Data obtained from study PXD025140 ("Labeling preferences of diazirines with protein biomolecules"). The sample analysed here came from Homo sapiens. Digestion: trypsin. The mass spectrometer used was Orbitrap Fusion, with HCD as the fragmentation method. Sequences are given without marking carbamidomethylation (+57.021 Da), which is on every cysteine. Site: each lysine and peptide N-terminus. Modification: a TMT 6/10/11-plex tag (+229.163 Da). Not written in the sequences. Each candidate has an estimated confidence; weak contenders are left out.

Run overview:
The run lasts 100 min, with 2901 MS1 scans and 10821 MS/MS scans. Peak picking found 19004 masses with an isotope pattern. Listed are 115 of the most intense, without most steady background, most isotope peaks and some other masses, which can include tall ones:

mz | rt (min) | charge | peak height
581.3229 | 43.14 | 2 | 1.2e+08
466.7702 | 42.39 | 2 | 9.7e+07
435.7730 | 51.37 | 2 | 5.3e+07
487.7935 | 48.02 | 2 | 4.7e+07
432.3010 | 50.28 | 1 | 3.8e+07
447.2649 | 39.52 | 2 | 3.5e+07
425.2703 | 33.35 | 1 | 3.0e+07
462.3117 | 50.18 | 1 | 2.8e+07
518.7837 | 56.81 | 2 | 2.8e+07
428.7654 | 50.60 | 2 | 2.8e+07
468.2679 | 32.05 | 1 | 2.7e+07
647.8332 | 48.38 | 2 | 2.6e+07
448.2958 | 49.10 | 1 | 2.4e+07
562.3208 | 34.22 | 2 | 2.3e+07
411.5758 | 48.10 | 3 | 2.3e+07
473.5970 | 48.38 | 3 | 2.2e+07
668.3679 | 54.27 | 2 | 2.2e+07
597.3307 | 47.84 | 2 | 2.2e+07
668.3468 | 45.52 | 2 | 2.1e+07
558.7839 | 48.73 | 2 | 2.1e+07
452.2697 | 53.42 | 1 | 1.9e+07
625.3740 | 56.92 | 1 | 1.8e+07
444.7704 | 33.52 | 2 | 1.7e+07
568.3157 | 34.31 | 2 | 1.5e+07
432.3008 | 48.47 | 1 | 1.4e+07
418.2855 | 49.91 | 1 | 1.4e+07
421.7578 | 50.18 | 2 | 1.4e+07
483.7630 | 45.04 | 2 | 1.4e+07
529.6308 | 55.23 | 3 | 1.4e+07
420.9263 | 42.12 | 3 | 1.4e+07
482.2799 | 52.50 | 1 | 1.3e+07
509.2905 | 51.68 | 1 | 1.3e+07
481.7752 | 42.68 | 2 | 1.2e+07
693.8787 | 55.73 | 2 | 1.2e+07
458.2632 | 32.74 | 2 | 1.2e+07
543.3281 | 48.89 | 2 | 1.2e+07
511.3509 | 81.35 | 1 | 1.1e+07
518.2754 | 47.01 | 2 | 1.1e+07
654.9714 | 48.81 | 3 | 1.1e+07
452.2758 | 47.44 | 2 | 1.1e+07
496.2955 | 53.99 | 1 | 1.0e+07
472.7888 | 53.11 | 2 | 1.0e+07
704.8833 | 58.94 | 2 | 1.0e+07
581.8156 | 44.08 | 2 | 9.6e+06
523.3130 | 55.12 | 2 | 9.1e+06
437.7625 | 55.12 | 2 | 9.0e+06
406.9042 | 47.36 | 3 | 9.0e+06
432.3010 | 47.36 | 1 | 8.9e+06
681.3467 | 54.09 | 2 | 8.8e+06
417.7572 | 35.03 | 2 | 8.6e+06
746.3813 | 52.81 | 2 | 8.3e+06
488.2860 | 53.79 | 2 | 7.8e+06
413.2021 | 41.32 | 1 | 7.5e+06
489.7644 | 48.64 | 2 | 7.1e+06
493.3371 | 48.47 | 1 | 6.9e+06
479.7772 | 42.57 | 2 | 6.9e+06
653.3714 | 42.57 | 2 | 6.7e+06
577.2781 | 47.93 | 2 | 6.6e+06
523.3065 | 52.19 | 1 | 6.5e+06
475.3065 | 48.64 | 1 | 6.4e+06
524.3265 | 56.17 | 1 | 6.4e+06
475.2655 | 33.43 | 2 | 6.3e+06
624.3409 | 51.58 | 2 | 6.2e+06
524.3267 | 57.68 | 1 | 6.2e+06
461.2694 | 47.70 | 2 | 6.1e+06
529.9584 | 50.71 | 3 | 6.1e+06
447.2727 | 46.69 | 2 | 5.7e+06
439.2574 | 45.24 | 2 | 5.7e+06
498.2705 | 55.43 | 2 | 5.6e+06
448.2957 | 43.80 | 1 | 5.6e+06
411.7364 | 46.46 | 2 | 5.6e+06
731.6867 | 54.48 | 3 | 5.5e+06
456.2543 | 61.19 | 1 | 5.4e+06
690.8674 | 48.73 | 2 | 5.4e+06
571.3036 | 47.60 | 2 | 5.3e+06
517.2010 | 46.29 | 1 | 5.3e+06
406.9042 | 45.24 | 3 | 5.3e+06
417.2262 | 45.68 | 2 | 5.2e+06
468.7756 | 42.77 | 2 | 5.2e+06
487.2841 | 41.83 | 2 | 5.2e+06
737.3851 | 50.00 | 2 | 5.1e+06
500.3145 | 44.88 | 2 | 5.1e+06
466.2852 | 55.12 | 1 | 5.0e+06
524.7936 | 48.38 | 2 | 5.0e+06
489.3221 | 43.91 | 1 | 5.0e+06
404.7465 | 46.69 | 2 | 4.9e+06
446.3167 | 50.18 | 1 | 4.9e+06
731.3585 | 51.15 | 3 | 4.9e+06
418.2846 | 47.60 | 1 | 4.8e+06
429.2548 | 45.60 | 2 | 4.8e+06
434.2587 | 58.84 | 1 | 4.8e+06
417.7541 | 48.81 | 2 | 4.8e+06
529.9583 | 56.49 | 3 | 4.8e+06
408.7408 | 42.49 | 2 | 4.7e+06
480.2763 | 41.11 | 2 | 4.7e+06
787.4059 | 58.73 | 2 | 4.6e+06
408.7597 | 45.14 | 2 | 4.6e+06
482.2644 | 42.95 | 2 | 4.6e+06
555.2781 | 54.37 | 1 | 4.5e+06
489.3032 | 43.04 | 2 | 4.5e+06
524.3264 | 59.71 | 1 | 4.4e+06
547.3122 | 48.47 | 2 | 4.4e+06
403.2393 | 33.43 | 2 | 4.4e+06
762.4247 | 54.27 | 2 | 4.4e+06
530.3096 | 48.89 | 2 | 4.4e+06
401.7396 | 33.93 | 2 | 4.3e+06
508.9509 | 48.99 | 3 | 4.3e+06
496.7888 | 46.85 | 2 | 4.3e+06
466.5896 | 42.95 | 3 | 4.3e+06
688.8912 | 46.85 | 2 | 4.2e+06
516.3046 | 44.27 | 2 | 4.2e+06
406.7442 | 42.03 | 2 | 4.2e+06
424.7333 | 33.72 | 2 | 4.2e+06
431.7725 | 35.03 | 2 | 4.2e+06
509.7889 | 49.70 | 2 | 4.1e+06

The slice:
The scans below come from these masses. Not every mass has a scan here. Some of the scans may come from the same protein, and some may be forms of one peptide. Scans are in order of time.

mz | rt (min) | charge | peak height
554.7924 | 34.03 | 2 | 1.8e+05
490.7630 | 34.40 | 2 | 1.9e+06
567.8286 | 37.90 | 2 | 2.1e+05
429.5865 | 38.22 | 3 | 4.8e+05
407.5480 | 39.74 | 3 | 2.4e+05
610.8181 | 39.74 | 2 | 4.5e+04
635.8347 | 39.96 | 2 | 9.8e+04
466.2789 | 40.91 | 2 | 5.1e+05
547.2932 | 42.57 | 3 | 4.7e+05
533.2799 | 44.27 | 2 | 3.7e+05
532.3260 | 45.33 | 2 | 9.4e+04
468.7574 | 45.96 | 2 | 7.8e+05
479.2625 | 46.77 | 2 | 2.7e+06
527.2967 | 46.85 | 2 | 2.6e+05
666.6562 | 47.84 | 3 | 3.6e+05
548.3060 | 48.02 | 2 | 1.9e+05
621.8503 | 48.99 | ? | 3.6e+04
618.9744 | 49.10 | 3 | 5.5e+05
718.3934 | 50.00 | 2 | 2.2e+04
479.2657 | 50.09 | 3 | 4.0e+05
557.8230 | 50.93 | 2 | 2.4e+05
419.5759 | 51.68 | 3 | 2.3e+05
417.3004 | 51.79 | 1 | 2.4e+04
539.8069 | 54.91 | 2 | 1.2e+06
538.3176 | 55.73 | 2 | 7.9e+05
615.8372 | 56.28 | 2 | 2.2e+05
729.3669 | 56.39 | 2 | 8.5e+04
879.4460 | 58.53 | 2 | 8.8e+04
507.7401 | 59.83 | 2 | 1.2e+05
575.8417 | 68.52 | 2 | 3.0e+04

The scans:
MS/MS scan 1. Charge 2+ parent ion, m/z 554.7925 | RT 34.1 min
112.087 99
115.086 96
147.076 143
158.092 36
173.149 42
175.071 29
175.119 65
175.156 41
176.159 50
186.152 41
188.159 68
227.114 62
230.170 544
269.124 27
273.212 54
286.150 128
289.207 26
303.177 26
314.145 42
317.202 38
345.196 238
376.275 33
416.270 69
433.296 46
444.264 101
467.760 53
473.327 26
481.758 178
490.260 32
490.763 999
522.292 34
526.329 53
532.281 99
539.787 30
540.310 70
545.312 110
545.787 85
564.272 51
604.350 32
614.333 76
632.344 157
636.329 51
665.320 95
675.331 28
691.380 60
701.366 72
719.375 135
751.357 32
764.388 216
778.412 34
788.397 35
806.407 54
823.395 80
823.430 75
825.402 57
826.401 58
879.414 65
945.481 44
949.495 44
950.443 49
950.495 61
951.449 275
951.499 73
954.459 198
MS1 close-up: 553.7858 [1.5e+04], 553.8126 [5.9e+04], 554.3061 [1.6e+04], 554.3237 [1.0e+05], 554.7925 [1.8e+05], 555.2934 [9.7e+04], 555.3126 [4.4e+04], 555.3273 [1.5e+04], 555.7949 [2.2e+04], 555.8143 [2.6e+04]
Annotation:
| m/z | ion |
|---|---|
| 147.076 | y1 |
| 303.177 | y2 |
| 564.272 | y5 |
| 665.320 | y6 |
| 764.388 | y7 |
| 345.196 | b1 |
| 444.264 | b2 |
| 545.312 | b3 |
| 632.344 | b4 |
| 719.375 | b5 |
| 806.407 | b6 |
| 481.758 | b7++ |
| 286.150 | y2-NH3 |
| 614.333 | b4-H2O |
| 701.366 | b5-H2O |
| 788.397 | b6-H2O |
| 945.481 | b7-NH3 |
| 317.202 | a1 |
| 416.270 | a2 |
| 604.350 | a4 |
| 691.380 | a5 |
| 778.412 | a6 |
| 545.787 | precursor-H2O++ |
| 112.087 | imm(R-NH3) |
| 230.170 | whole tag |
Match: DVTSSSRQ
Assignment confidence: 0.99
Not ruled out: nothing close
From: Keratin, type I cytoskeletal 14 (KRT14, P02533) (or a close relative), a common contaminant

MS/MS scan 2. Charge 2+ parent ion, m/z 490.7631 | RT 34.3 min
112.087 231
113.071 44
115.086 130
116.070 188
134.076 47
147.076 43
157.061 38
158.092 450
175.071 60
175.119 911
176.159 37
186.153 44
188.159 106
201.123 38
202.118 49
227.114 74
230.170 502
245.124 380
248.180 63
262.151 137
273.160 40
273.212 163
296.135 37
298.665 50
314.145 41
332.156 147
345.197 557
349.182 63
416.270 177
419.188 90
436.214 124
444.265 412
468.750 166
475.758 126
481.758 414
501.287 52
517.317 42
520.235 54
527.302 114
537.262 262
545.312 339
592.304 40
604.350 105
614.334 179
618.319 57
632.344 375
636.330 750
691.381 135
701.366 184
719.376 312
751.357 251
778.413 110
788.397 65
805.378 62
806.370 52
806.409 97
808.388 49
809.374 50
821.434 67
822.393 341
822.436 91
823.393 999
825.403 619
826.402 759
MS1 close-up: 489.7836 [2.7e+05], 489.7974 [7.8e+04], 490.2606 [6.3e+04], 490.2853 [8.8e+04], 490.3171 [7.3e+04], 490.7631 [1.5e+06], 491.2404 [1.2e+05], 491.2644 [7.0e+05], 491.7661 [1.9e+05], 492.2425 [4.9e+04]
Compared with scan 1, the neutral mass is about 128.06 Da lighter. Recurring here: that scan's b1, b2, b3, b4, b5 and b6. Shifted by that mass: that scan's y2 to 175.119 (y1 here), y5 to 436.214 (y4 here), y6 to 537.262 (y5 here), y7 to 636.330 (y6 here).
Annotation:
| m/z | ion |
|---|---|
| 175.119 | y1 |
| 262.151 | y2 |
| 349.182 | y3 |
| 436.214 | y4 |
| 537.262 | y5 |
| 636.330 | y6 |
| 345.197 | b1 |
| 444.265 | b2 |
| 545.312 | b3 |
| 632.344 | b4 |
| 719.376 | b5 |
| 806.409 | b6 |
| 158.092 | y1-NH3 |
| 245.124 | y2-NH3 |
| 332.156 | y3-NH3 |
| 419.188 | y4-NH3 |
| 520.235 | y5-NH3 |
| 618.319 | y6-H2O |
| 527.302 | b3-H2O |
| 614.334 | b4-H2O |
| 701.366 | b5-H2O |
| 788.397 | b6-H2O |
| 416.270 | a2 |
| 517.317 | a3 |
| 604.350 | a4 |
| 691.381 | a5 |
| 778.413 | a6 |
| 481.758 | precursor-H2O++ |
| 147.076 | int SS-CO |
| 157.061 | int SS-H2O |
| 175.071 | int SS |
| 201.123 | int VT |
| 112.087 | imm(R-NH3) |
| 230.170 | whole tag |
Match: DVTSSSR
Assignment confidence: 0.99
Not ruled out: nothing close
From: Keratin, type I cytoskeletal 14 (KRT14, P02533) (or a close relative), a common contaminant

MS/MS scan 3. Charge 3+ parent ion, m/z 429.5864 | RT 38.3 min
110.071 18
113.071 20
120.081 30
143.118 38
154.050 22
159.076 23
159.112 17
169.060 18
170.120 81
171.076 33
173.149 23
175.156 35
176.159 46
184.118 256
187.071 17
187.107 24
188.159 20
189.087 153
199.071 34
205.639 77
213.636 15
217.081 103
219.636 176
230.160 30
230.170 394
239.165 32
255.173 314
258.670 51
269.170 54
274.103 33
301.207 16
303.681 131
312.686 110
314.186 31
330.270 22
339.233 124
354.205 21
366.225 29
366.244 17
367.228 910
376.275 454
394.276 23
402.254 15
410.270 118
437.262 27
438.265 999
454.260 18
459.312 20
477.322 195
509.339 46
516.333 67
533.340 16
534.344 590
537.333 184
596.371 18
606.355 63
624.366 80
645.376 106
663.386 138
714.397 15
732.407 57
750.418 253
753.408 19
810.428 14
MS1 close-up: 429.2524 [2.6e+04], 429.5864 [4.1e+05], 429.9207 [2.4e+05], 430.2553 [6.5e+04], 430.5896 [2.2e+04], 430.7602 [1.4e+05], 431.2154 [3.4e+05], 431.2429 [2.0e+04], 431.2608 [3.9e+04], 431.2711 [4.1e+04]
Annotation:
| m/z | ion |
|---|---|
| 376.275 | y1 |
| 477.322 | y2 |
| 239.165 | y2++ |
| 534.344 | y3 |
| 663.386 | y4 |
| 750.418 | y5 |
| 367.228 | b1 |
| 184.118 | b1++ |
| 438.265 | b2 |
| 219.636 | b2++ |
| 537.333 | b3 |
| 269.170 | b3++ |
| 624.366 | b4 |
| 312.686 | b4++ |
| 753.408 | b5 |
| 810.428 | b6 |
| 459.312 | y2-H2O |
| 230.160 | y2-H2O++ |
| 516.333 | y3-H2O |
| 258.670 | y3-H2O++ |
| 645.376 | y4-H2O |
| 732.407 | y5-H2O |
| 606.355 | b4-H2O |
| 303.681 | b4-H2O++ |
| 339.233 | a1 |
| 410.270 | a2 |
| 509.339 | a3 |
| 596.371 | a4 |
| 159.076 | int GT |
| 159.112 | int VS-CO |
| 169.060 | int EG-H2O |
| 187.071 | int EG |
| 187.107 | int VS |
| 189.087 | int SE-CO |
| 199.071 | int SE-H2O |
| 217.081 | int SE |
| 274.103 | int SEG |
| 110.071 | imm(H) |
| 230.170 | whole tag |
Match: HAVSEGTK
Assignment confidence: 0.99
Not ruled out: nothing close
From: Histone H2B type 1-L (H2BC13, Q99880) (or a close relative)

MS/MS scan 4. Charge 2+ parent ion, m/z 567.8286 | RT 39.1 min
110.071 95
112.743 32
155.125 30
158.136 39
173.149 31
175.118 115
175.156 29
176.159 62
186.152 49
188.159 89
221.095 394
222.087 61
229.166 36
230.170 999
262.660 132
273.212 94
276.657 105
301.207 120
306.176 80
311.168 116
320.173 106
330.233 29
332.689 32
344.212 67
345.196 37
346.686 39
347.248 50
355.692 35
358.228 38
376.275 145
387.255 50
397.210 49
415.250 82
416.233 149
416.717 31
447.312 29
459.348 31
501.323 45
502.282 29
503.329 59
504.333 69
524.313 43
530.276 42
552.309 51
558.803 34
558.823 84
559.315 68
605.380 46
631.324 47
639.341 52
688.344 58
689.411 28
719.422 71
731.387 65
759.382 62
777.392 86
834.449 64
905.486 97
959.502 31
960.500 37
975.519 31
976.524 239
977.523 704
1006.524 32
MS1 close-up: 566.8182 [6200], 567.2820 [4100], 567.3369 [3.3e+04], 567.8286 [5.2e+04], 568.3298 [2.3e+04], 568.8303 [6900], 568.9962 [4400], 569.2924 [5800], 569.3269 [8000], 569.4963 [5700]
Annotation:
| m/z | ion |
|---|---|
| 376.275 | y1 |
| 447.312 | y2 |
| 504.333 | y3 |
| 605.380 | y4 |
| 719.422 | y5 |
| 834.449 | y6 |
| 301.207 | b1 |
| 416.233 | b2 |
| 530.276 | b3 |
| 631.324 | b4 |
| 688.344 | b5 |
| 759.382 | b6 |
| 273.212 | a1 |
| 502.282 | a3 |
| 731.387 | a6 |
| 558.823 | precursor-H2O++ |
| 559.315 | precursor-NH3++ |
| 230.170 | whole tag |
Match: ADNTGAK
Assignment confidence: 0.99
Not ruled out: nothing close
From: Large ribosomal subunit protein uL14 (RPL23, P62829)

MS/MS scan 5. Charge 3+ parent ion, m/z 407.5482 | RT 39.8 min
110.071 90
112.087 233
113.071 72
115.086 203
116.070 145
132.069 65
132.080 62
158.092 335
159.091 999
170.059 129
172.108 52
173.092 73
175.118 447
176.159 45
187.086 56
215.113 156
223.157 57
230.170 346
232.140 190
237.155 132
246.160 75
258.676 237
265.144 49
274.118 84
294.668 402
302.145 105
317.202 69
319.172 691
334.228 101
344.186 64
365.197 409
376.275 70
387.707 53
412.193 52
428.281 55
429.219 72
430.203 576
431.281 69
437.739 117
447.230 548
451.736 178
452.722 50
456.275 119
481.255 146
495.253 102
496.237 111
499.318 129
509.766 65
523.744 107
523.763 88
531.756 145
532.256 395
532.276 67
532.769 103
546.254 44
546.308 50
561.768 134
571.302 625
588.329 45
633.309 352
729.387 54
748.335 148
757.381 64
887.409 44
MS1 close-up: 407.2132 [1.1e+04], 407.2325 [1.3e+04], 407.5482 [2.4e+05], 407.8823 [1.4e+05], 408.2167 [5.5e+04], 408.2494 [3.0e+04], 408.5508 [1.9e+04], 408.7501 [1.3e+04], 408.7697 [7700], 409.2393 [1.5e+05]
Annotation:
| m/z | ion |
|---|---|
| 175.118 | y1 |
| 232.140 | y2 |
| 319.172 | y3 |
| 447.230 | y4 |
| 633.309 | y5 |
| 748.335 | y6 |
| 452.722 | y7++ |
| 317.202 | b1 |
| 237.155 | b2++ |
| 588.329 | b3 |
| 294.668 | b3++ |
| 387.707 | b4++ |
| 451.736 | b5++ |
| 495.253 | b6++ |
| 523.763 | b7++ |
| 158.092 | y1-NH3 |
| 215.113 | y2-NH3 |
| 302.145 | y3-NH3 |
| 429.219 | y4-H2O |
| 430.203 | y4-NH3 |
| 887.409 | y7-NH3 |
| 456.275 | b2-NH3 |
| 571.302 | b3-NH3 |
| 757.381 | b4-NH3 |
| 112.087 | imm(R-NH3) |
| 159.091 | imm(W) |
| 230.170 | whole tag |
Match: SRDWQSGR
Assignment confidence: 0.99
Not ruled out: nothing close
From: Filamin-A (FLNA, P21333)

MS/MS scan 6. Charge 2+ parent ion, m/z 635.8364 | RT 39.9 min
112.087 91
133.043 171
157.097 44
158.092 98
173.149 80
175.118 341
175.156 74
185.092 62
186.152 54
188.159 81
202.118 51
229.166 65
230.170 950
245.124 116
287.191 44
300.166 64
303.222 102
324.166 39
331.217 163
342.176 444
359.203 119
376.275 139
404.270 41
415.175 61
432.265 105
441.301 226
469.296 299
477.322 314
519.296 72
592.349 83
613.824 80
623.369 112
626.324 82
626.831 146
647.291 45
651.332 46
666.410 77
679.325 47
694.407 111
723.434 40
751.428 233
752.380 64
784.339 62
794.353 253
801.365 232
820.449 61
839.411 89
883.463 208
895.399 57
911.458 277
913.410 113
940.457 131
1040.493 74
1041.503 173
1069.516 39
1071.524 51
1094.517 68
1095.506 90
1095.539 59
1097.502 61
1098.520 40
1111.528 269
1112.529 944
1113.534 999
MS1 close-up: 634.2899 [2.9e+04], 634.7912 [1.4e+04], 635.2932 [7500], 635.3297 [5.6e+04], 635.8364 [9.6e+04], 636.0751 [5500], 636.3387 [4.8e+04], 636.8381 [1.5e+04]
Annotation:
| m/z | ion |
|---|---|
| 376.275 | y1 |
| 477.322 | y2 |
| 592.349 | y3 |
| 752.380 | y4 |
| 839.411 | y5 |
| 940.457 | y6 |
| 331.217 | b1 |
| 432.265 | b2 |
| 519.296 | b3 |
| 679.325 | b4 |
| 794.353 | b5 |
| 895.399 | b6 |
| 303.222 | a1 |
| 404.270 | a2 |
| 651.332 | a4 |
| 626.831 | precursor-H2O++ |
| 133.043 | imm(C(cam)) |
| 230.170 | whole tag |
Match: TTSCDTK
Assignment confidence: 0.99
Not ruled out: nothing close
From: C-type mannose receptor 2 (MRC2, Q9UBG0)

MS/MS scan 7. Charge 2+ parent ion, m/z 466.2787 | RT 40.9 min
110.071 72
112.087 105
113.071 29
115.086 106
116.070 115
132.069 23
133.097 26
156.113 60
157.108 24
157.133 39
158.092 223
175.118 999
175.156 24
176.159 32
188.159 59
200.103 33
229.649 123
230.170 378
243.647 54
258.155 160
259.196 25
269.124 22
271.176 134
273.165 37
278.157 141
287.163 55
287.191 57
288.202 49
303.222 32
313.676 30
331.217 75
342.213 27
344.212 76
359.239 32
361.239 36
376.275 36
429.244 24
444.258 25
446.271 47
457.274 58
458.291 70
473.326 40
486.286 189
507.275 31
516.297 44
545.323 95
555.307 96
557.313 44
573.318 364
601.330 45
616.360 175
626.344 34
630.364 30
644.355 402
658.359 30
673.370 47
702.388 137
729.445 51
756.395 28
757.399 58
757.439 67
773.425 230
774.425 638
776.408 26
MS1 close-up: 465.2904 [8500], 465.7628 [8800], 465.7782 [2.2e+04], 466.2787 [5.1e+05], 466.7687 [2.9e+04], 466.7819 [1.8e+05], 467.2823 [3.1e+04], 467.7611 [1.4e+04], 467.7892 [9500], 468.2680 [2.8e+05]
Annotation:
| m/z | ion |
|---|---|
| 175.118 | y1 |
| 288.202 | y2 |
| 359.239 | y3 |
| 446.271 | y4 |
| 287.191 | b1 |
| 486.286 | b3 |
| 573.318 | b4 |
| 644.355 | b5 |
| 757.439 | b6 |
| 157.108 | y1-H2O |
| 158.092 | y1-NH3 |
| 271.176 | y2-NH3 |
| 342.213 | y3-NH3 |
| 429.244 | y4-NH3 |
| 555.307 | b4-H2O |
| 626.344 | b5-H2O |
| 259.196 | a1 |
| 458.291 | a3 |
| 545.323 | a4 |
| 616.360 | a5 |
| 729.445 | a6 |
| 457.274 | precursor-H2O++ |
| 200.103 | int AQ |
| 112.087 | imm(R-NH3) |
| 230.170 | whole tag |
Match: GAQSALR
Assignment confidence: 0.99
Not ruled out: nothing close
From: Small ribosomal subunit protein uS11 (RPS14, P62263)

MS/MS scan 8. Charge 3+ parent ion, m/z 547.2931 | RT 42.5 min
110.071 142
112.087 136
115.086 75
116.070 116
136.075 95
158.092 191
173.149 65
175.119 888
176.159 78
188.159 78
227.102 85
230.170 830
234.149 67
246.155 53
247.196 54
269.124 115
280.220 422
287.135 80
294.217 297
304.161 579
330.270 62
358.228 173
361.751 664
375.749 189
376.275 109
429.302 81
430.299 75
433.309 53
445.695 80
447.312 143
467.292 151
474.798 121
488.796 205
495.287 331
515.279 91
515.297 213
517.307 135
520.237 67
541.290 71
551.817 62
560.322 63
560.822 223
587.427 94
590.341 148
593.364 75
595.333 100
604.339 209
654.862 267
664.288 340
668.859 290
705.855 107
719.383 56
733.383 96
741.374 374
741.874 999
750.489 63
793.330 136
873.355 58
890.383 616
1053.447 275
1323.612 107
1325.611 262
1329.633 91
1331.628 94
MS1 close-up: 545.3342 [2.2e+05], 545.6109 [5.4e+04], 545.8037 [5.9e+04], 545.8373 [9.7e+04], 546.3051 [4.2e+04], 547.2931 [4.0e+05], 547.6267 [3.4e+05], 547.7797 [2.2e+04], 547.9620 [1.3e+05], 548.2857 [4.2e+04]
Annotation:
| m/z | ion |
|---|---|
| 175.119 | y1 |
| 304.161 | y2 |
| 520.237 | y4 |
| 664.288 | y6 |
| 793.330 | y7 |
| 890.383 | y8 |
| 445.695 | y8++ |
| 1053.447 | y9 |
| 587.427 | b1 |
| 294.217 | b1++ |
| 750.489 | b2 |
| 375.749 | b2++ |
| 488.796 | b4++ |
| 517.307 | b5++ |
| 560.822 | b6++ |
| 604.339 | b7++ |
| 668.859 | b8++ |
| 733.383 | b9++ |
| 158.092 | y1-NH3 |
| 287.135 | y2-NH3 |
| 873.355 | y8-NH3 |
| 551.817 | b6-H2O++ |
| 595.333 | b7-H2O++ |
| 541.290 | precursor-H2O+++ |
| 227.102 | int PE |
| 112.087 | imm(R-NH3) |
| 136.075 | imm(Y) |
| 230.170 | whole tag |
Match: KYPEGSSEER
Assignment confidence: 0.99
Not ruled out: nothing close
From: Protein-glutamine gamma-glutamyltransferase 2 (TGM2, P21980) (or a close relative)

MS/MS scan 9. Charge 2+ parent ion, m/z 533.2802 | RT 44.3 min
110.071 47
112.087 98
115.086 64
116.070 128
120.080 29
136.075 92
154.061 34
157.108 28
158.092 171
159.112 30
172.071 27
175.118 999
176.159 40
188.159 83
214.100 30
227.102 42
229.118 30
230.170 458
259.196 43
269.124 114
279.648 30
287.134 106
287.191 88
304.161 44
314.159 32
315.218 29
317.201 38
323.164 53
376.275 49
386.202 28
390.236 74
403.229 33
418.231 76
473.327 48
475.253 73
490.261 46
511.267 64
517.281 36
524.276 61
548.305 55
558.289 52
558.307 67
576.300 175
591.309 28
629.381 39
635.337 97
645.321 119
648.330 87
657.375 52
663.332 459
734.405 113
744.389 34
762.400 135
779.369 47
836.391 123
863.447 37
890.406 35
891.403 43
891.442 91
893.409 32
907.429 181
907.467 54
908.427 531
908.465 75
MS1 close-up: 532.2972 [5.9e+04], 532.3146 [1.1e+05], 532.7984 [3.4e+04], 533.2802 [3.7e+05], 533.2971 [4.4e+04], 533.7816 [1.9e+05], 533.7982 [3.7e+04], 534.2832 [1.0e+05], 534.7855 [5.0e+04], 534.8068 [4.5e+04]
Annotation:
| m/z | ion |
|---|---|
| 175.118 | y1 |
| 304.161 | y2 |
| 403.229 | y3 |
| 490.261 | y4 |
| 591.309 | y5 |
| 648.330 | y6 |
| 779.369 | y7 |
| 287.191 | b1 |
| 418.231 | b2 |
| 475.253 | b3 |
| 576.300 | b4 |
| 663.332 | b5 |
| 762.400 | b6 |
| 891.442 | b7 |
| 157.108 | y1-H2O |
| 158.092 | y1-NH3 |
| 287.134 | y2-NH3 |
| 386.202 | y3-NH3 |
| 558.289 | b4-H2O |
| 645.321 | b5-H2O |
| 744.389 | b6-H2O |
| 259.196 | a1 |
| 390.236 | a2 |
| 548.305 | a4 |
| 635.337 | a5 |
| 734.405 | a6 |
| 863.447 | a7 |
| 524.276 | precursor-H2O++ |
| 229.118 | int VE |
| 112.087 | imm(R-NH3) |
| 230.170 | whole tag |
Match: GMGTSVER
Assignment confidence: 0.99
Not ruled out: nothing close
From: Pyruvate dehydrogenase E1 component subunit alpha, somatic form, mitochondrial (PDHA1, P08559)

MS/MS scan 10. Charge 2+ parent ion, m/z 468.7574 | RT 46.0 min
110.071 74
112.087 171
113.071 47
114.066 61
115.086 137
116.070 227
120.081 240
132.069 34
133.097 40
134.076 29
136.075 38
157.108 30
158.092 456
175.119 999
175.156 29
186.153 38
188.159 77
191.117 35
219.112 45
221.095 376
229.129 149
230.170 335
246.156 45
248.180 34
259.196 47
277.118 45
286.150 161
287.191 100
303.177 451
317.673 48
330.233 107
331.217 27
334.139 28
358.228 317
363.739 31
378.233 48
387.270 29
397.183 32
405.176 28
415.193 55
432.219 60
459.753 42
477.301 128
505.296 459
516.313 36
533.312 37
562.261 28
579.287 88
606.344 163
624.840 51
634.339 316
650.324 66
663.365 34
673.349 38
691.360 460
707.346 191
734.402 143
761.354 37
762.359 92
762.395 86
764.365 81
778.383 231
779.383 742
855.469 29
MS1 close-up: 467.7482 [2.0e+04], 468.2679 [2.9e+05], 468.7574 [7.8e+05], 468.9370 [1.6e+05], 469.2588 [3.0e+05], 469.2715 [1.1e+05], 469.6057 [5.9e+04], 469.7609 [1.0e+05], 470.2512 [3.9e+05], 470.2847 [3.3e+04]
Annotation:
| m/z | ion |
|---|---|
| 175.119 | y1 |
| 246.156 | y2 |
| 303.177 | y3 |
| 432.219 | y4 |
| 579.287 | y5 |
| 650.324 | y6 |
| 287.191 | b1 |
| 358.228 | b2 |
| 505.296 | b3 |
| 634.339 | b4 |
| 691.360 | b5 |
| 762.395 | b6 |
| 157.108 | y1-H2O |
| 158.092 | y1-NH3 |
| 229.129 | y2-NH3 |
| 286.150 | y3-NH3 |
| 415.193 | y4-NH3 |
| 562.261 | y5-NH3 |
| 673.349 | b5-H2O |
| 259.196 | a1 |
| 330.233 | a2 |
| 477.301 | a3 |
| 606.344 | a4 |
| 663.365 | a5 |
| 734.402 | a6 |
| 459.753 | precursor-H2O++ |
| 191.117 | int AF-CO |
| 219.112 | int AF |
| 277.118 | int FE |
| 334.139 | int FEG |
| 405.176 | int AFEG |
| 112.087 | imm(R-NH3) |
| 120.081 | imm(F) |
| 230.170 | whole tag |
Match: GAFEGAR
Assignment confidence: 0.99
Not ruled out: nothing close
From: C-type mannose receptor 2 (MRC2, Q9UBG0)

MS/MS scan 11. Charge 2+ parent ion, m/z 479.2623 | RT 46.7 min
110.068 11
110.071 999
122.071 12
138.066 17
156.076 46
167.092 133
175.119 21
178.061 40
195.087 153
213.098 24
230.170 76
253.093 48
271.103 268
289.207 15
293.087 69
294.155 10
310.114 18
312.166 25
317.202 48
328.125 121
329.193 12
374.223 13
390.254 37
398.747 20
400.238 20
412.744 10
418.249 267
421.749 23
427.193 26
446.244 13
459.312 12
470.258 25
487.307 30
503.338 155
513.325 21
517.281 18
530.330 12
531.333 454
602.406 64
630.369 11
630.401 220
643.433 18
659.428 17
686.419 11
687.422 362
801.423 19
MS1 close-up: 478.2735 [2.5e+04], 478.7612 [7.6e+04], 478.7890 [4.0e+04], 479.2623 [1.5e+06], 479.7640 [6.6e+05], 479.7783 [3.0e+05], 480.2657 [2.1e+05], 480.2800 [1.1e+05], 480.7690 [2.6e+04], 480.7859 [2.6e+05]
Annotation:
| m/z | ion |
|---|---|
| 271.103 | y2 |
| 328.125 | y3 |
| 427.193 | y4 |
| 317.202 | b1 |
| 418.249 | b2 |
| 531.333 | b3 |
| 630.401 | b4 |
| 687.422 | b5 |
| 412.744 | b6++ |
| 253.093 | y2-H2O |
| 310.114 | y3-H2O |
| 400.238 | b2-H2O |
| 513.325 | b3-H2O |
| 289.207 | a1 |
| 390.254 | a2 |
| 503.338 | a3 |
| 602.406 | a4 |
| 659.428 | a5 |
| 470.258 | precursor-H2O++ |
| 167.092 | int GH-CO |
| 195.087 | int GH |
| 294.155 | int VGH |
| 110.071 | imm(H) |
| 230.170 | whole tag |
Match: STLVGHD
Assignment confidence: 0.99
Not ruled out: nothing close
From: Streptavidin (P22629, Streptomyces avidinii), a common contaminant

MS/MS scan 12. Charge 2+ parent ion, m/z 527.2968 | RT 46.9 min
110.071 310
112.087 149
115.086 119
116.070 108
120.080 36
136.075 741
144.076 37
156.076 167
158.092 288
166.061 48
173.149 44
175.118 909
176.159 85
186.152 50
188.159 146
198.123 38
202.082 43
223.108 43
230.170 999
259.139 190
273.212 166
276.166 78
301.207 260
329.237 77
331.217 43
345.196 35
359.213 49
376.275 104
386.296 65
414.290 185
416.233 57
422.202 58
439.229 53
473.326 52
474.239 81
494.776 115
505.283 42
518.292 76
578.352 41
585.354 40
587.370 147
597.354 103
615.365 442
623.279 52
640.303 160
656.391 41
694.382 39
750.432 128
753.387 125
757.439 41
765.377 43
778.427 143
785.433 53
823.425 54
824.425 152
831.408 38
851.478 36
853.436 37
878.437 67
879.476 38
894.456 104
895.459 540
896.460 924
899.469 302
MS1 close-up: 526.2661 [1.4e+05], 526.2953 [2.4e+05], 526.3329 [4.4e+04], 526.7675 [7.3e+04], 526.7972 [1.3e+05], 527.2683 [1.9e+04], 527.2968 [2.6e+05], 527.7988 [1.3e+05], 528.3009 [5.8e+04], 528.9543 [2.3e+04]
Annotation:
| m/z | ion |
|---|---|
| 175.118 | y1 |
| 276.166 | y2 |
| 439.229 | y3 |
| 640.303 | y5 |
| 753.387 | y6 |
| 301.207 | b1 |
| 414.290 | b2 |
| 615.365 | b4 |
| 778.427 | b5 |
| 879.476 | b6 |
| 158.092 | y1-NH3 |
| 259.139 | y2-NH3 |
| 422.202 | y3-NH3 |
| 623.279 | y5-NH3 |
| 597.354 | b4-H2O |
| 273.212 | a1 |
| 386.296 | a2 |
| 587.370 | a4 |
| 750.432 | a5 |
| 851.478 | a6 |
| 518.292 | precursor-H2O++ |
| 202.082 | int NS |
| 112.087 | imm(R-NH3) |
| 136.075 | imm(Y) |
| 230.170 | whole tag |
Match: AINSYTR
Assignment confidence: 0.99
Not ruled out: nothing close
From: Acetyl-CoA acetyltransferase, mitochondrial (ACAT1, P24752)

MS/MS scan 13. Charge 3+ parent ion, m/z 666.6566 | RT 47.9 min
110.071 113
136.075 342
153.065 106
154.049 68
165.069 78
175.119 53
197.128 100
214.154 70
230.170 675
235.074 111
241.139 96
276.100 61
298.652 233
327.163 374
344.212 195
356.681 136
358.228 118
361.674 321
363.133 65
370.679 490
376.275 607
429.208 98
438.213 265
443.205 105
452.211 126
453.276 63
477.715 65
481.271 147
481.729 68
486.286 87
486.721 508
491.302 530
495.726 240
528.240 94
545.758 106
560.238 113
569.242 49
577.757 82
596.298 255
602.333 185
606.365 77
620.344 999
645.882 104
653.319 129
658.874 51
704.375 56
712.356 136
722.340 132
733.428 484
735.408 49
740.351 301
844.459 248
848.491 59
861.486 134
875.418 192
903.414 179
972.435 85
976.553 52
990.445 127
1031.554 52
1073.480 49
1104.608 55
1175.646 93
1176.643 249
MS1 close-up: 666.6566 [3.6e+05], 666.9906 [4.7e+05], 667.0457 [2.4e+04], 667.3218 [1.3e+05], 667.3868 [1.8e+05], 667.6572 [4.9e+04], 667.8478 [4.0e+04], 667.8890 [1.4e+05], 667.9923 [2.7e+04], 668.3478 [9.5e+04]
Annotation:
| m/z | ion |
|---|---|
| 376.275 | y1 |
| 491.302 | y2 |
| 620.344 | y3 |
| 733.428 | y4 |
| 861.486 | y5 |
| 344.212 | b1 |
| 481.271 | b2 |
| 241.139 | b2++ |
| 596.298 | b3 |
| 298.652 | b3++ |
| 653.319 | b4 |
| 327.163 | b4++ |
| 740.351 | b5 |
| 370.679 | b5++ |
| 903.414 | b6 |
| 452.211 | b6++ |
| 990.445 | b7 |
| 495.726 | b7++ |
| 569.242 | b8++ |
| 602.333 | y3-H2O |
| 844.459 | y5-NH3 |
| 1031.554 | y7-CH4SO |
| 722.340 | b5-H2O |
| 361.674 | b5-H2O++ |
| 443.205 | b6-H2O++ |
| 972.435 | b7-H2O |
| 486.721 | b7-H2O++ |
| 1073.480 | b8-CH4SO |
| 560.238 | b8-H2O++ |
| 453.276 | a2 |
| 712.356 | a5 |
| 875.418 | a6 |
| 235.074 | int SM[Oxidation] |
| 276.100 | int M[Oxidation]Q |
| 363.133 | int SM[Oxidation]Q |
| 110.071 | imm(H) |
| 136.075 | imm(Y) |
| 230.170 | whole tag |
Match: NHDGSYSM[Oxidation]QIEDK
Assignment confidence: 0.99
Not ruled out: nothing close
From: Methylcrotonoyl-CoA carboxylase subunit alpha, mitochondrial (MCCC1, Q96RQ3)

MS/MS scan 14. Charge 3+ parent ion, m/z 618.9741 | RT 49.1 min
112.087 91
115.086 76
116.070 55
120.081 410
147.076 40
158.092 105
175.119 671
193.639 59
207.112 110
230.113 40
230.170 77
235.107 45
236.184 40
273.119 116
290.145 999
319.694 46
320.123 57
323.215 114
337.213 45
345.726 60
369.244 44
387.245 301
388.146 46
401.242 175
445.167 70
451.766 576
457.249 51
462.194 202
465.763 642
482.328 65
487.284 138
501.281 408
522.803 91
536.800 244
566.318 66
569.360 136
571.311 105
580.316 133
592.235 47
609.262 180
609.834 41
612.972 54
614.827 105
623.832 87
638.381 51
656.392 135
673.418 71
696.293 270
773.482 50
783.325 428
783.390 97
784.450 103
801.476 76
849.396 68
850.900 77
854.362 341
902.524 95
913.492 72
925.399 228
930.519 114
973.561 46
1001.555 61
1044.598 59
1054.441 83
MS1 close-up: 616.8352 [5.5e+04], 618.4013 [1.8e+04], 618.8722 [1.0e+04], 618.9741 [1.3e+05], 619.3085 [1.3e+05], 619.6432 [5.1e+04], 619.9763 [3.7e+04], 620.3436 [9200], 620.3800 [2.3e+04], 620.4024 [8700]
Annotation:
| m/z | ion |
|---|---|
| 175.119 | y1 |
| 290.145 | y2 |
| 462.194 | y4 |
| 609.262 | y5 |
| 696.293 | y6 |
| 783.325 | y7 |
| 854.362 | y8 |
| 925.399 | y9 |
| 1054.441 | y10 |
| 193.639 | b1++ |
| 673.418 | b4 |
| 337.213 | b4++ |
| 801.476 | b5 |
| 401.242 | b5++ |
| 930.519 | b6 |
| 465.763 | b6++ |
| 1001.555 | b7 |
| 501.281 | b7++ |
| 536.800 | b8++ |
| 580.316 | b9++ |
| 623.832 | b10++ |
| 783.390 | b13++ |
| 158.092 | y1-NH3 |
| 273.119 | y2-NH3 |
| 388.146 | y3-NH3 |
| 445.167 | y4-NH3 |
| 592.235 | y5-NH3 |
| 482.328 | b2-NH3 |
| 569.360 | b3-NH3 |
| 656.392 | b4-NH3 |
| 784.450 | b5-NH3 |
| 913.492 | b6-NH3 |
| 457.249 | b6-NH3++ |
| 571.311 | b9-H2O++ |
| 614.827 | b10-H2O++ |
| 773.482 | a5 |
| 902.524 | a6 |
| 973.561 | a7 |
| 612.972 | precursor-H2O+++ |
| 207.112 | int SF-CO |
| 230.113 | int AAS |
| 235.107 | int SF |
| 320.123 | int FGD |
| 112.087 | imm(R-NH3) |
| 120.081 | imm(F) |
| 230.170 | whole tag |
Match: RLSSQEAASSFGDDR
Assignment confidence: 0.99
Not ruled out: nothing close
From: Propionyl-CoA carboxylase alpha chain, mitochondrial (PCCA, P05165)

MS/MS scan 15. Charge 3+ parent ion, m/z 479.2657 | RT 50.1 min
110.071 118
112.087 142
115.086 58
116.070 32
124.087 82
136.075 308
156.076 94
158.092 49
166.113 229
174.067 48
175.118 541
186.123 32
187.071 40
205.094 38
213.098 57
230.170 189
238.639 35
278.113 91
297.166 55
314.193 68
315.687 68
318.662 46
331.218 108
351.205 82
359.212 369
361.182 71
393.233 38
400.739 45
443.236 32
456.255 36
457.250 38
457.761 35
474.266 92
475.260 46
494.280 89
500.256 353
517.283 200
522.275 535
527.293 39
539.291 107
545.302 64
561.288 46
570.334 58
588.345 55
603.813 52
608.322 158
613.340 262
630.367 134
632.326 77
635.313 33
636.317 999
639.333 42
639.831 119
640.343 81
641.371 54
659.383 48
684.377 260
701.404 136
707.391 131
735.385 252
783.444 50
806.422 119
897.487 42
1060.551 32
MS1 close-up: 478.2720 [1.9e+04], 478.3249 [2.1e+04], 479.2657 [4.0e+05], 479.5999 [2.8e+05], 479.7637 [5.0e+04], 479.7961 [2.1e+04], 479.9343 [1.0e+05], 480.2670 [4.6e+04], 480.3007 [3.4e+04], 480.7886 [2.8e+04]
Annotation:
| m/z | ion |
|---|---|
| 457.761 | y5++ |
| 539.291 | y6++ |
| 359.212 | b1 |
| 522.275 | b2 |
| 897.487 | y5-NH3 |
| 331.218 | a1 |
| 494.280 | a2 |
| 136.075 | imm(Y) |
| 230.170 | whole tag |
Match: EYDYLFK
Assignment confidence: 0.95
Not ruled out: nothing close
From: Ras-related protein Rab-1A (RAB1A, P62820) (or a close relative)

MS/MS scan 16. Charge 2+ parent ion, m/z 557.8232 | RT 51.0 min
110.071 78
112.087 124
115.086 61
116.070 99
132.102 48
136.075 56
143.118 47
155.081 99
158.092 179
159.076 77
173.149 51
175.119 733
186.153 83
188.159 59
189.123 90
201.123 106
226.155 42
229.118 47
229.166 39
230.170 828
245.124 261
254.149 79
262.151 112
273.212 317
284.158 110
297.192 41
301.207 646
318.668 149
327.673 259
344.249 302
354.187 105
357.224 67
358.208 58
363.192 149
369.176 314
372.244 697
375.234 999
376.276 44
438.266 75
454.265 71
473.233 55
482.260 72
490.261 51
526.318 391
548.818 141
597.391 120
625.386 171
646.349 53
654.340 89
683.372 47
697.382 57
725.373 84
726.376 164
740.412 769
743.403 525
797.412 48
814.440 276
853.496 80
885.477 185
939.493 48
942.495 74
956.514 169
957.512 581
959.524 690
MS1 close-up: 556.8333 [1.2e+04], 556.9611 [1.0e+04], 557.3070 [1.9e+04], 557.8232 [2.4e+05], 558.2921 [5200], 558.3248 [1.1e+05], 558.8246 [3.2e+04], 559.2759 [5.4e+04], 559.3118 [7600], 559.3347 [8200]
Annotation:
| m/z | ion |
|---|---|
| 175.119 | y1 |
| 262.151 | y2 |
| 375.234 | y3 |
| 490.261 | y4 |
| 646.349 | y6 |
| 743.403 | y7 |
| 814.440 | y8 |
| 301.207 | b1 |
| 372.244 | b2 |
| 526.318 | b4 |
| 625.386 | b5 |
| 740.412 | b6 |
| 853.496 | b7 |
| 158.092 | y1-NH3 |
| 245.124 | y2-NH3 |
| 357.224 | y3-H2O |
| 358.208 | y3-NH3 |
| 473.233 | y4-NH3 |
| 726.376 | y7-NH3 |
| 797.412 | y8-NH3 |
| 273.212 | a1 |
| 344.249 | a2 |
| 597.391 | a5 |
| 548.818 | precursor-H2O++ |
| 155.081 | int PG |
| 201.123 | int LS |
| 229.118 | int DL |
| 254.149 | int PGV |
| 369.176 | int PGVD |
| 482.260 | int PGVDL |
| 112.087 | imm(R-NH3) |
| 230.170 | whole tag |
Match: AAPGVDLSR
Assignment confidence: 0.99
Not ruled out: nothing close
From: Keratin, type I cytoskeletal 14 (KRT14, P02533) (or a close relative), a common contaminant

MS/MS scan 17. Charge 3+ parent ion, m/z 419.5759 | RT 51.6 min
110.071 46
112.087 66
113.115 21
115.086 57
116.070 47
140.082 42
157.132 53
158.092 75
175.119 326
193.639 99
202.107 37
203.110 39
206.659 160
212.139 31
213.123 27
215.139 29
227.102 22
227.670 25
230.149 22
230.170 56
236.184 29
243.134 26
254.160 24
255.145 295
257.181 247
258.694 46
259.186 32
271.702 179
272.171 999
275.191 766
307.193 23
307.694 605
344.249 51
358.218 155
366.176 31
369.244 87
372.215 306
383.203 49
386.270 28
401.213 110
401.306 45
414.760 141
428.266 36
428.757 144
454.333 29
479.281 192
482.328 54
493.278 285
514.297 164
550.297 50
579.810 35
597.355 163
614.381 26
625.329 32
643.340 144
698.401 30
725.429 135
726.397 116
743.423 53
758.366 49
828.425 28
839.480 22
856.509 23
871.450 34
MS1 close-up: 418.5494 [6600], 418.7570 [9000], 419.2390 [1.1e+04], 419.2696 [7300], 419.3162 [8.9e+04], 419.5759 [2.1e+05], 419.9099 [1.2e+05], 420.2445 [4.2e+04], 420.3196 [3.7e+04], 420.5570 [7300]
Annotation:
| m/z | ion |
|---|---|
| 175.119 | y1 |
| 272.171 | y2 |
| 401.213 | y3 |
| 514.297 | y4 |
| 643.340 | y5 |
| 758.366 | y6 |
| 871.450 | y7 |
| 386.270 | b1 |
| 193.639 | b1++ |
| 614.381 | b3 |
| 307.694 | b3++ |
| 743.423 | b4 |
| 372.215 | b4++ |
| 856.509 | b5 |
| 428.757 | b5++ |
| 493.278 | b6++ |
| 158.092 | y1-NH3 |
| 254.160 | y2-H2O |
| 255.145 | y2-NH3 |
| 383.203 | y3-H2O |
| 625.329 | y5-H2O |
| 482.328 | b2-NH3 |
| 597.355 | b3-NH3 |
| 726.397 | b4-NH3 |
| 839.480 | b5-NH3 |
| 215.139 | int EL-CO |
| 227.102 | int EP |
| 243.134 | int EL |
| 112.087 | imm(R-NH3) |
| 230.170 | whole tag |
Match: RIDELEPR
Assignment confidence: 0.99
Not ruled out: nothing close
From: Neutral alpha-glucosidase AB (GANAB, Q14697)

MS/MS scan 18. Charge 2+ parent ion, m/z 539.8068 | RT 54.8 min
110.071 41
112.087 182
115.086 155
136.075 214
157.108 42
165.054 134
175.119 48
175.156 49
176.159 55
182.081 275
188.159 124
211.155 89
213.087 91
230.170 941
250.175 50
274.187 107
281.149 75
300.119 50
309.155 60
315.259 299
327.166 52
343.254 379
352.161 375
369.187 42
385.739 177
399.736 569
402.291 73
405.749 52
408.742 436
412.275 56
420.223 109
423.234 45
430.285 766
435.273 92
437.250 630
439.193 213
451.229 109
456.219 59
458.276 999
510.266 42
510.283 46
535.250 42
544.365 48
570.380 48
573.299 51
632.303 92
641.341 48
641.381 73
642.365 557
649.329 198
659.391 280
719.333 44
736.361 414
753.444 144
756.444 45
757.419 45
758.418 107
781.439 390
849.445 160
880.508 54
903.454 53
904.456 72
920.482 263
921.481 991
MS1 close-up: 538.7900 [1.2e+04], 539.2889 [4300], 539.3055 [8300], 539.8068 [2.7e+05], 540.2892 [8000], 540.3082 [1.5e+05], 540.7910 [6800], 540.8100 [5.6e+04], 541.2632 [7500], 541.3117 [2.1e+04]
Annotation:
| m/z | ion |
|---|---|
| 182.081 | y1 |
| 281.149 | y2 |
| 437.250 | y3 |
| 649.329 | y5 |
| 736.361 | y6 |
| 343.254 | b1 |
| 430.285 | b2 |
| 642.365 | b4 |
| 399.736 | b5++ |
| 420.223 | y3-NH3 |
| 535.250 | y4-NH3 |
| 632.303 | y5-NH3 |
| 719.333 | y6-NH3 |
| 412.275 | b2-H2O |
| 781.439 | b5-NH3 |
| 880.508 | b6-NH3 |
| 315.259 | a1 |
| 402.291 | a2 |
| 213.087 | int PD |
| 300.119 | int SPD |
| 369.187 | int PDR |
| 456.219 | int SPDR |
| 112.087 | imm(R-NH3) |
| 136.075 | imm(Y) |
| 230.170 | whole tag |
Match: ISPDRVY
Assignment confidence: 0.99
Not ruled out: nothing close
From: Macrophage migration inhibitory factor (MIF, P14174)

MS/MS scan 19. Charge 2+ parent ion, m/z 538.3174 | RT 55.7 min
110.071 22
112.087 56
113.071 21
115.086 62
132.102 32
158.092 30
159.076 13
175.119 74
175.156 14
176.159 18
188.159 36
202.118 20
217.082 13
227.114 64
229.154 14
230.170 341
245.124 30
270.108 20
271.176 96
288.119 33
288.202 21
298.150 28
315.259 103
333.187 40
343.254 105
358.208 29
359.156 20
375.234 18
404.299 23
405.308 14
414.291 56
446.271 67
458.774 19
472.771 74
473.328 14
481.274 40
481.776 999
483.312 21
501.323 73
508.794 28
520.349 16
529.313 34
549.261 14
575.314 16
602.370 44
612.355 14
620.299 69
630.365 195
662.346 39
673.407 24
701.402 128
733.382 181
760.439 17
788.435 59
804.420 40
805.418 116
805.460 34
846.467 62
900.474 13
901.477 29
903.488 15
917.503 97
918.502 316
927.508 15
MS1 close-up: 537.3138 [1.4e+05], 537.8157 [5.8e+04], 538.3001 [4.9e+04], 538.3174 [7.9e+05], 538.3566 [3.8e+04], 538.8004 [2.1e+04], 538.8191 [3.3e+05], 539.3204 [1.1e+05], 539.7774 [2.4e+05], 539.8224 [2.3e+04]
Annotation:
| m/z | ion |
|---|---|
| 132.102 | y1 |
| 288.202 | y2 |
| 375.234 | y3 |
| 446.271 | y4 |
| 575.314 | y5 |
| 662.346 | y6 |
| 733.382 | y7 |
| 343.254 | b1 |
| 414.291 | b2 |
| 501.323 | b3 |
| 630.365 | b4 |
| 701.402 | b5 |
| 788.435 | b6 |
| 472.771 | b7++ |
| 271.176 | y2-NH3 |
| 358.208 | y3-NH3 |
| 483.312 | b3-H2O |
| 612.355 | b4-H2O |
| 927.508 | b7-NH3 |
| 315.259 | a1 |
| 473.328 | a3 |
| 602.370 | a4 |
| 673.407 | a5 |
| 760.439 | a6 |
| 529.313 | precursor-H2O++ |
| 270.108 | int ASE-H2O |
| 288.119 | int ASE |
| 359.156 | int ASEA |
| 112.087 | imm(R-NH3) |
| 230.170 | whole tag |
Match: IASEASRL
Assignment confidence: 0.99
Not ruled out: nothing close
From: Histone H2B type 1-L (H2BC13, Q99880) (or a close relative)

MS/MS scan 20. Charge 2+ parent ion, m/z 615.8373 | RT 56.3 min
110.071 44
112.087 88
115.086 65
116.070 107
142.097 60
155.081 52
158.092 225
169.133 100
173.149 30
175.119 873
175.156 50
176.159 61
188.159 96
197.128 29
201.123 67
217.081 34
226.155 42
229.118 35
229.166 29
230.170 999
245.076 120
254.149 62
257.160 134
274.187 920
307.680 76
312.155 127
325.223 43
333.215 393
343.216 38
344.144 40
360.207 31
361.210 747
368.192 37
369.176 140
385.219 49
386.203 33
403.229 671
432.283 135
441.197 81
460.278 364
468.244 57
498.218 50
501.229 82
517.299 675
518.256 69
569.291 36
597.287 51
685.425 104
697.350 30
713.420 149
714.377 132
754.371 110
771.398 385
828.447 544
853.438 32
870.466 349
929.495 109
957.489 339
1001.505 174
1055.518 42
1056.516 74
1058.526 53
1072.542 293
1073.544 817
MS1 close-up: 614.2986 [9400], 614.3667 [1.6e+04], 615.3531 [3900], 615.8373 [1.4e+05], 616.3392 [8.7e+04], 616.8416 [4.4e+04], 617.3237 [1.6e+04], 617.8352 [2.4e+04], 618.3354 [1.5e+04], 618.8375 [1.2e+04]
Annotation:
| m/z | ion |
|---|---|
| 175.119 | y1 |
| 274.187 | y2 |
| 403.229 | y3 |
| 518.256 | y4 |
| 714.377 | y6 |
| 771.398 | y7 |
| 386.203 | y7++ |
| 870.466 | y8 |
| 361.210 | b1 |
| 460.278 | b2 |
| 517.299 | b3 |
| 713.420 | b5 |
| 828.447 | b6 |
| 957.489 | b7 |
| 158.092 | y1-NH3 |
| 257.160 | y2-NH3 |
| 385.219 | y3-H2O |
| 501.229 | y4-NH3 |
| 697.350 | y6-NH3 |
| 754.371 | y7-NH3 |
| 853.438 | y8-NH3 |
| 333.215 | a1 |
| 432.283 | a2 |
| 685.425 | a5 |
| 929.495 | a7 |
| 155.081 | int GP |
| 169.133 | int PV-CO |
| 197.128 | int PV |
| 201.123 | int EV-CO |
| 217.081 | int DE-CO |
| 229.118 | int EV |
| 245.076 | int DE |
| 254.149 | int VGP |
| 312.155 | int PVD |
| 344.144 | int VDE |
| 369.176 | int GPVD |
| 441.197 | int PVDE |
| 112.087 | imm(R-NH3) |
| 230.170 | whole tag |
Match: MVGPVDEVR
Assignment confidence: 0.99
Not ruled out: nothing close
From: Cathepsin D (CTSD, P07339)

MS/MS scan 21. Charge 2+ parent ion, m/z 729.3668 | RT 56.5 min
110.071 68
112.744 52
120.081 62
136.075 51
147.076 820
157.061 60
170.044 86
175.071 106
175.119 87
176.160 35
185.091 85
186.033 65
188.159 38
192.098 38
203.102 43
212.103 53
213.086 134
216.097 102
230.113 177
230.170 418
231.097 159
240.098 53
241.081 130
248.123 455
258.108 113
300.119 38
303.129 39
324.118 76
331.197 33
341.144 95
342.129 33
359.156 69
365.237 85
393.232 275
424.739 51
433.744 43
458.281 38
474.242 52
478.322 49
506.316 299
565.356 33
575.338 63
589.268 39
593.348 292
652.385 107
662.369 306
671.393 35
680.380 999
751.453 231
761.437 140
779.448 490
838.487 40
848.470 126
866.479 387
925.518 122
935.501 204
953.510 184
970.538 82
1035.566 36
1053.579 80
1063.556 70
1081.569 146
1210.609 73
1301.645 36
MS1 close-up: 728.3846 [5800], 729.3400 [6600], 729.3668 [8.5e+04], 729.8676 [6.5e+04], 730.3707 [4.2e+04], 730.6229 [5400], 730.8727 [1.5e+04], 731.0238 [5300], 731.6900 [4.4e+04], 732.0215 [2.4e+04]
Annotation:
| m/z | ion |
|---|---|
| 147.076 | y1 |
| 248.123 | y2 |
| 393.232 | b1 |
| 506.316 | b2 |
| 593.348 | b3 |
| 680.380 | b4 |
| 779.448 | b5 |
| 866.479 | b6 |
| 953.510 | b7 |
| 1081.569 | b8 |
| 1210.609 | b9 |
| 230.113 | y2-H2O |
| 231.097 | y2-NH3 |
| 359.156 | y3-H2O |
| 575.338 | b3-H2O |
| 662.369 | b4-H2O |
| 761.437 | b5-H2O |
| 848.470 | b6-H2O |
| 935.501 | b7-H2O |
| 1063.556 | b8-H2O |
| 365.237 | a1 |
| 478.322 | a2 |
| 565.356 | a3 |
| 652.385 | a4 |
| 751.453 | a5 |
| 838.487 | a6 |
| 925.518 | a7 |
| 1053.579 | a8 |
| 157.061 | int SS-H2O |
| 175.071 | int SS |
| 216.097 | int SQ |
| 240.098 | int QE-H2O |
| 258.108 | int QE |
| 303.129 | int SSQ |
| 136.075 | imm(Y) |
| 230.170 | whole tag |
Match: YLSSVSSQETQ
Assignment confidence: 0.99
Not ruled out: nothing close
From: Methylcrotonoyl-CoA carboxylase subunit alpha, mitochondrial (MCCC1, Q96RQ3)

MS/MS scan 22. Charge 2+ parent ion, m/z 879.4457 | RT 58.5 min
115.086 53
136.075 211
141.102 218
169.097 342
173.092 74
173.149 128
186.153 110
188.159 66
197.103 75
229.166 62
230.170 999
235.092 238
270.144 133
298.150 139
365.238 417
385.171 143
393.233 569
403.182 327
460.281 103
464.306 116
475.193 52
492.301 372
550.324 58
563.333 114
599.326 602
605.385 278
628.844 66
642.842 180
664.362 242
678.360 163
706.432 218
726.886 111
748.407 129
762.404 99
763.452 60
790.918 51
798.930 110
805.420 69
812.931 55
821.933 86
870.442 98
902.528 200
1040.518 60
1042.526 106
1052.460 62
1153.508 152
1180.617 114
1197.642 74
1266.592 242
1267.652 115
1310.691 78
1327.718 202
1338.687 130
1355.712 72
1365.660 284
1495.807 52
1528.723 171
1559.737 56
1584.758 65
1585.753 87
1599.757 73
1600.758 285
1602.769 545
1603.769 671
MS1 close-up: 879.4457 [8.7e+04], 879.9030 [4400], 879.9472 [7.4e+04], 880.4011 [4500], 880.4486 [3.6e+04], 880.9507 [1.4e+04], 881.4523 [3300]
Annotation:
| m/z | ion |
|---|---|
| 235.092 | y2 |
| 403.182 | y4 |
| 1052.460 | y10 |
| 1153.508 | y11 |
| 1266.592 | y12 |
| 1365.660 | y13 |
| 393.233 | b1 |
| 492.301 | b2 |
| 605.385 | b3 |
| 706.432 | b4 |
| 763.452 | b5 |
| 1197.642 | b8 |
| 599.326 | b8++ |
| 642.842 | b9++ |
| 1355.712 | b10 |
| 678.360 | b10++ |
| 726.886 | b11++ |
| 762.404 | b12++ |
| 812.931 | b13++ |
| 385.171 | y4-H2O |
| 902.528 | b6-NH3 |
| 1180.617 | b8-NH3 |
| 1267.652 | b9-NH3 |
| 1338.687 | b10-NH3 |
| 365.238 | a1 |
| 464.306 | a2 |
| 1327.718 | a10 |
| 870.442 | precursor-H2O++ |
| 141.102 | int AP-CO |
| 169.097 | int AP |
| 173.092 | int AT |
| 270.144 | int PAT |
| 136.075 | imm(Y) |
| 230.170 | whole tag |
Match: YVLTGRYDSAPATD
Assignment confidence: 0.99
Not ruled out: nothing close
From: Streptavidin (P22629, Streptomyces avidinii), a common contaminant

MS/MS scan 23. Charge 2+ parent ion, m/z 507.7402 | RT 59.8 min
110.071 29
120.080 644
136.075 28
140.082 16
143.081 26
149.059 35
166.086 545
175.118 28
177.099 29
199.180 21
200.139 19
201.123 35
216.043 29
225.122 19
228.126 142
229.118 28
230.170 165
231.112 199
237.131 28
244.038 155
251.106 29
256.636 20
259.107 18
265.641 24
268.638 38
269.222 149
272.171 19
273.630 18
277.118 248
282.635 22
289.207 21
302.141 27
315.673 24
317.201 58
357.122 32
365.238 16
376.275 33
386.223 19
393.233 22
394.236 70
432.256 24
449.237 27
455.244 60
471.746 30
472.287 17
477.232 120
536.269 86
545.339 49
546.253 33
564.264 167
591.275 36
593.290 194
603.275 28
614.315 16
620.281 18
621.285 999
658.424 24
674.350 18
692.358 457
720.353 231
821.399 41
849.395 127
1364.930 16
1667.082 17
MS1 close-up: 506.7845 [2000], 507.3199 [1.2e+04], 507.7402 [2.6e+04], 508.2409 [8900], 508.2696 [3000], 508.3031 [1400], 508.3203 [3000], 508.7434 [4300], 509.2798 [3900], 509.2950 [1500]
Annotation:
| m/z | ion |
|---|---|
| 166.086 | y1 |
| 317.201 | b1 |
| 477.232 | b2 |
| 564.264 | b3 |
| 621.285 | b4 |
| 720.353 | b5 |
| 849.395 | b6 |
| 277.118 | y2-H2O |
| 546.253 | b3-H2O |
| 603.275 | b4-H2O |
| 289.207 | a1 |
| 449.237 | a2 |
| 536.269 | a3 |
| 593.290 | a4 |
| 692.358 | a5 |
| 821.399 | a6 |
| 201.123 | int VE-CO |
| 229.118 | int VE |
| 120.080 | imm(F) |
| 230.170 | whole tag |
Match: SCSGVEF
Assignment confidence: 0.99
Not ruled out: nothing close
From: Non-selective voltage-gated ion channel VDAC2 (VDAC2, P45880) (or a close relative)

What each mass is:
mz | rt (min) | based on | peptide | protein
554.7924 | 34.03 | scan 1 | DVTSSSRQ | KRT14 (or a close relative), a contaminant
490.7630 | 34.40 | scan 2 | DVTSSSR | KRT14 (or a close relative), a contaminant
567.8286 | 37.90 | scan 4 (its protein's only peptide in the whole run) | ADNTGAK | RPL23 (rests on one peptide)
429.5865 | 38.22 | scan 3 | HAVSEGTK | H2BC13 (or a close relative)
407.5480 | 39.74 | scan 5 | SRDWQSGR | FLNA
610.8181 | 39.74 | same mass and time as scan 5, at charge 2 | SRDWQSGR | FLNA
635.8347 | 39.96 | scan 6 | TTSCDTK | MRC2
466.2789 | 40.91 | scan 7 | GAQSALR | RPS14
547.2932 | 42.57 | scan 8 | KYPEGSSEER | TGM2 (or a close relative)
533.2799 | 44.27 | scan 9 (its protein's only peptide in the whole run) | GMGTSVER | PDHA1 (rests on one peptide)
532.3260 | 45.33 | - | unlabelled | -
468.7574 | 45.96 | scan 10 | GAFEGAR | MRC2
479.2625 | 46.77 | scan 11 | STLVGHD | Streptavidin (P22629) of Streptomyces avidinii, a contaminant
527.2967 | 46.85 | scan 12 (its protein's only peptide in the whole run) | AINSYTR | ACAT1 (rests on one peptide)
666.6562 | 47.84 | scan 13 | NHDGSYSM[Oxidation]QIEDK | MCCC1
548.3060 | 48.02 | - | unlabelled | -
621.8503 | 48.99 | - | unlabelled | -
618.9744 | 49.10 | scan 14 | RLSSQEAASSFGDDR | PCCA
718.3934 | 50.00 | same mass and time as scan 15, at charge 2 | EYDYLFK | RAB1A (or a close relative)
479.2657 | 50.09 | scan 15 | EYDYLFK | RAB1A (or a close relative)
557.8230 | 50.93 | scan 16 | AAPGVDLSR | KRT14 (or a close relative), a contaminant
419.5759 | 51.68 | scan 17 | RIDELEPR | GANAB
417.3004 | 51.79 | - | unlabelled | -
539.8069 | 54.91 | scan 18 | ISPDRVY | MIF
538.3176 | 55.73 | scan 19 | IASEASRL | H2BC13 (or a close relative)
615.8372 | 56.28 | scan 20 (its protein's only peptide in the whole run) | MVGPVDEVR | CTSD (rests on one peptide)
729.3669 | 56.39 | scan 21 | YLSSVSSQETQ | MCCC1
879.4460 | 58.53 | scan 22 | YVLTGRYDSAPATD | Streptavidin (P22629) of Streptomyces avidinii, a contaminant
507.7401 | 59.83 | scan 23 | SCSGVEF | VDAC2 (or a close relative)
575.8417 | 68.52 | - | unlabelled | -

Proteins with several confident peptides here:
- Scans 1, 2 and 16: 3 peptides of Keratin, type I cytoskeletal 14 (KRT14, P02533), a common contaminant. These scans cover residues 274-282 and 440-447 of its 472 residues. 1 of the peptides could also come from a close relative.
- Scans 3 and 19: 2 peptides of Histone H2B type 1-L (H2BC13, Q99880). These scans cover residues 74-81 and 110-117 of its 126 residues. Each could also come from a close relative.
- Scans 6 and 10: 2 peptides of C-type mannose receptor 2 (MRC2, Q9UBG0). These scans cover residues 1231-1237 and 1445-1451 of its 1479 residues.
- Scans 11 and 22: 2 peptides of Streptavidin (P22629, Streptomyces avidinii), a common contaminant. These scans cover residues 78-91 and 146-152 of its 183 residues.
- Scans 13 and 21: 2 peptides of Methylcrotonoyl-CoA carboxylase subunit alpha, mitochondrial (MCCC1, Q96RQ3). These scans cover residues 569-581 and 636-646 of its 725 residues.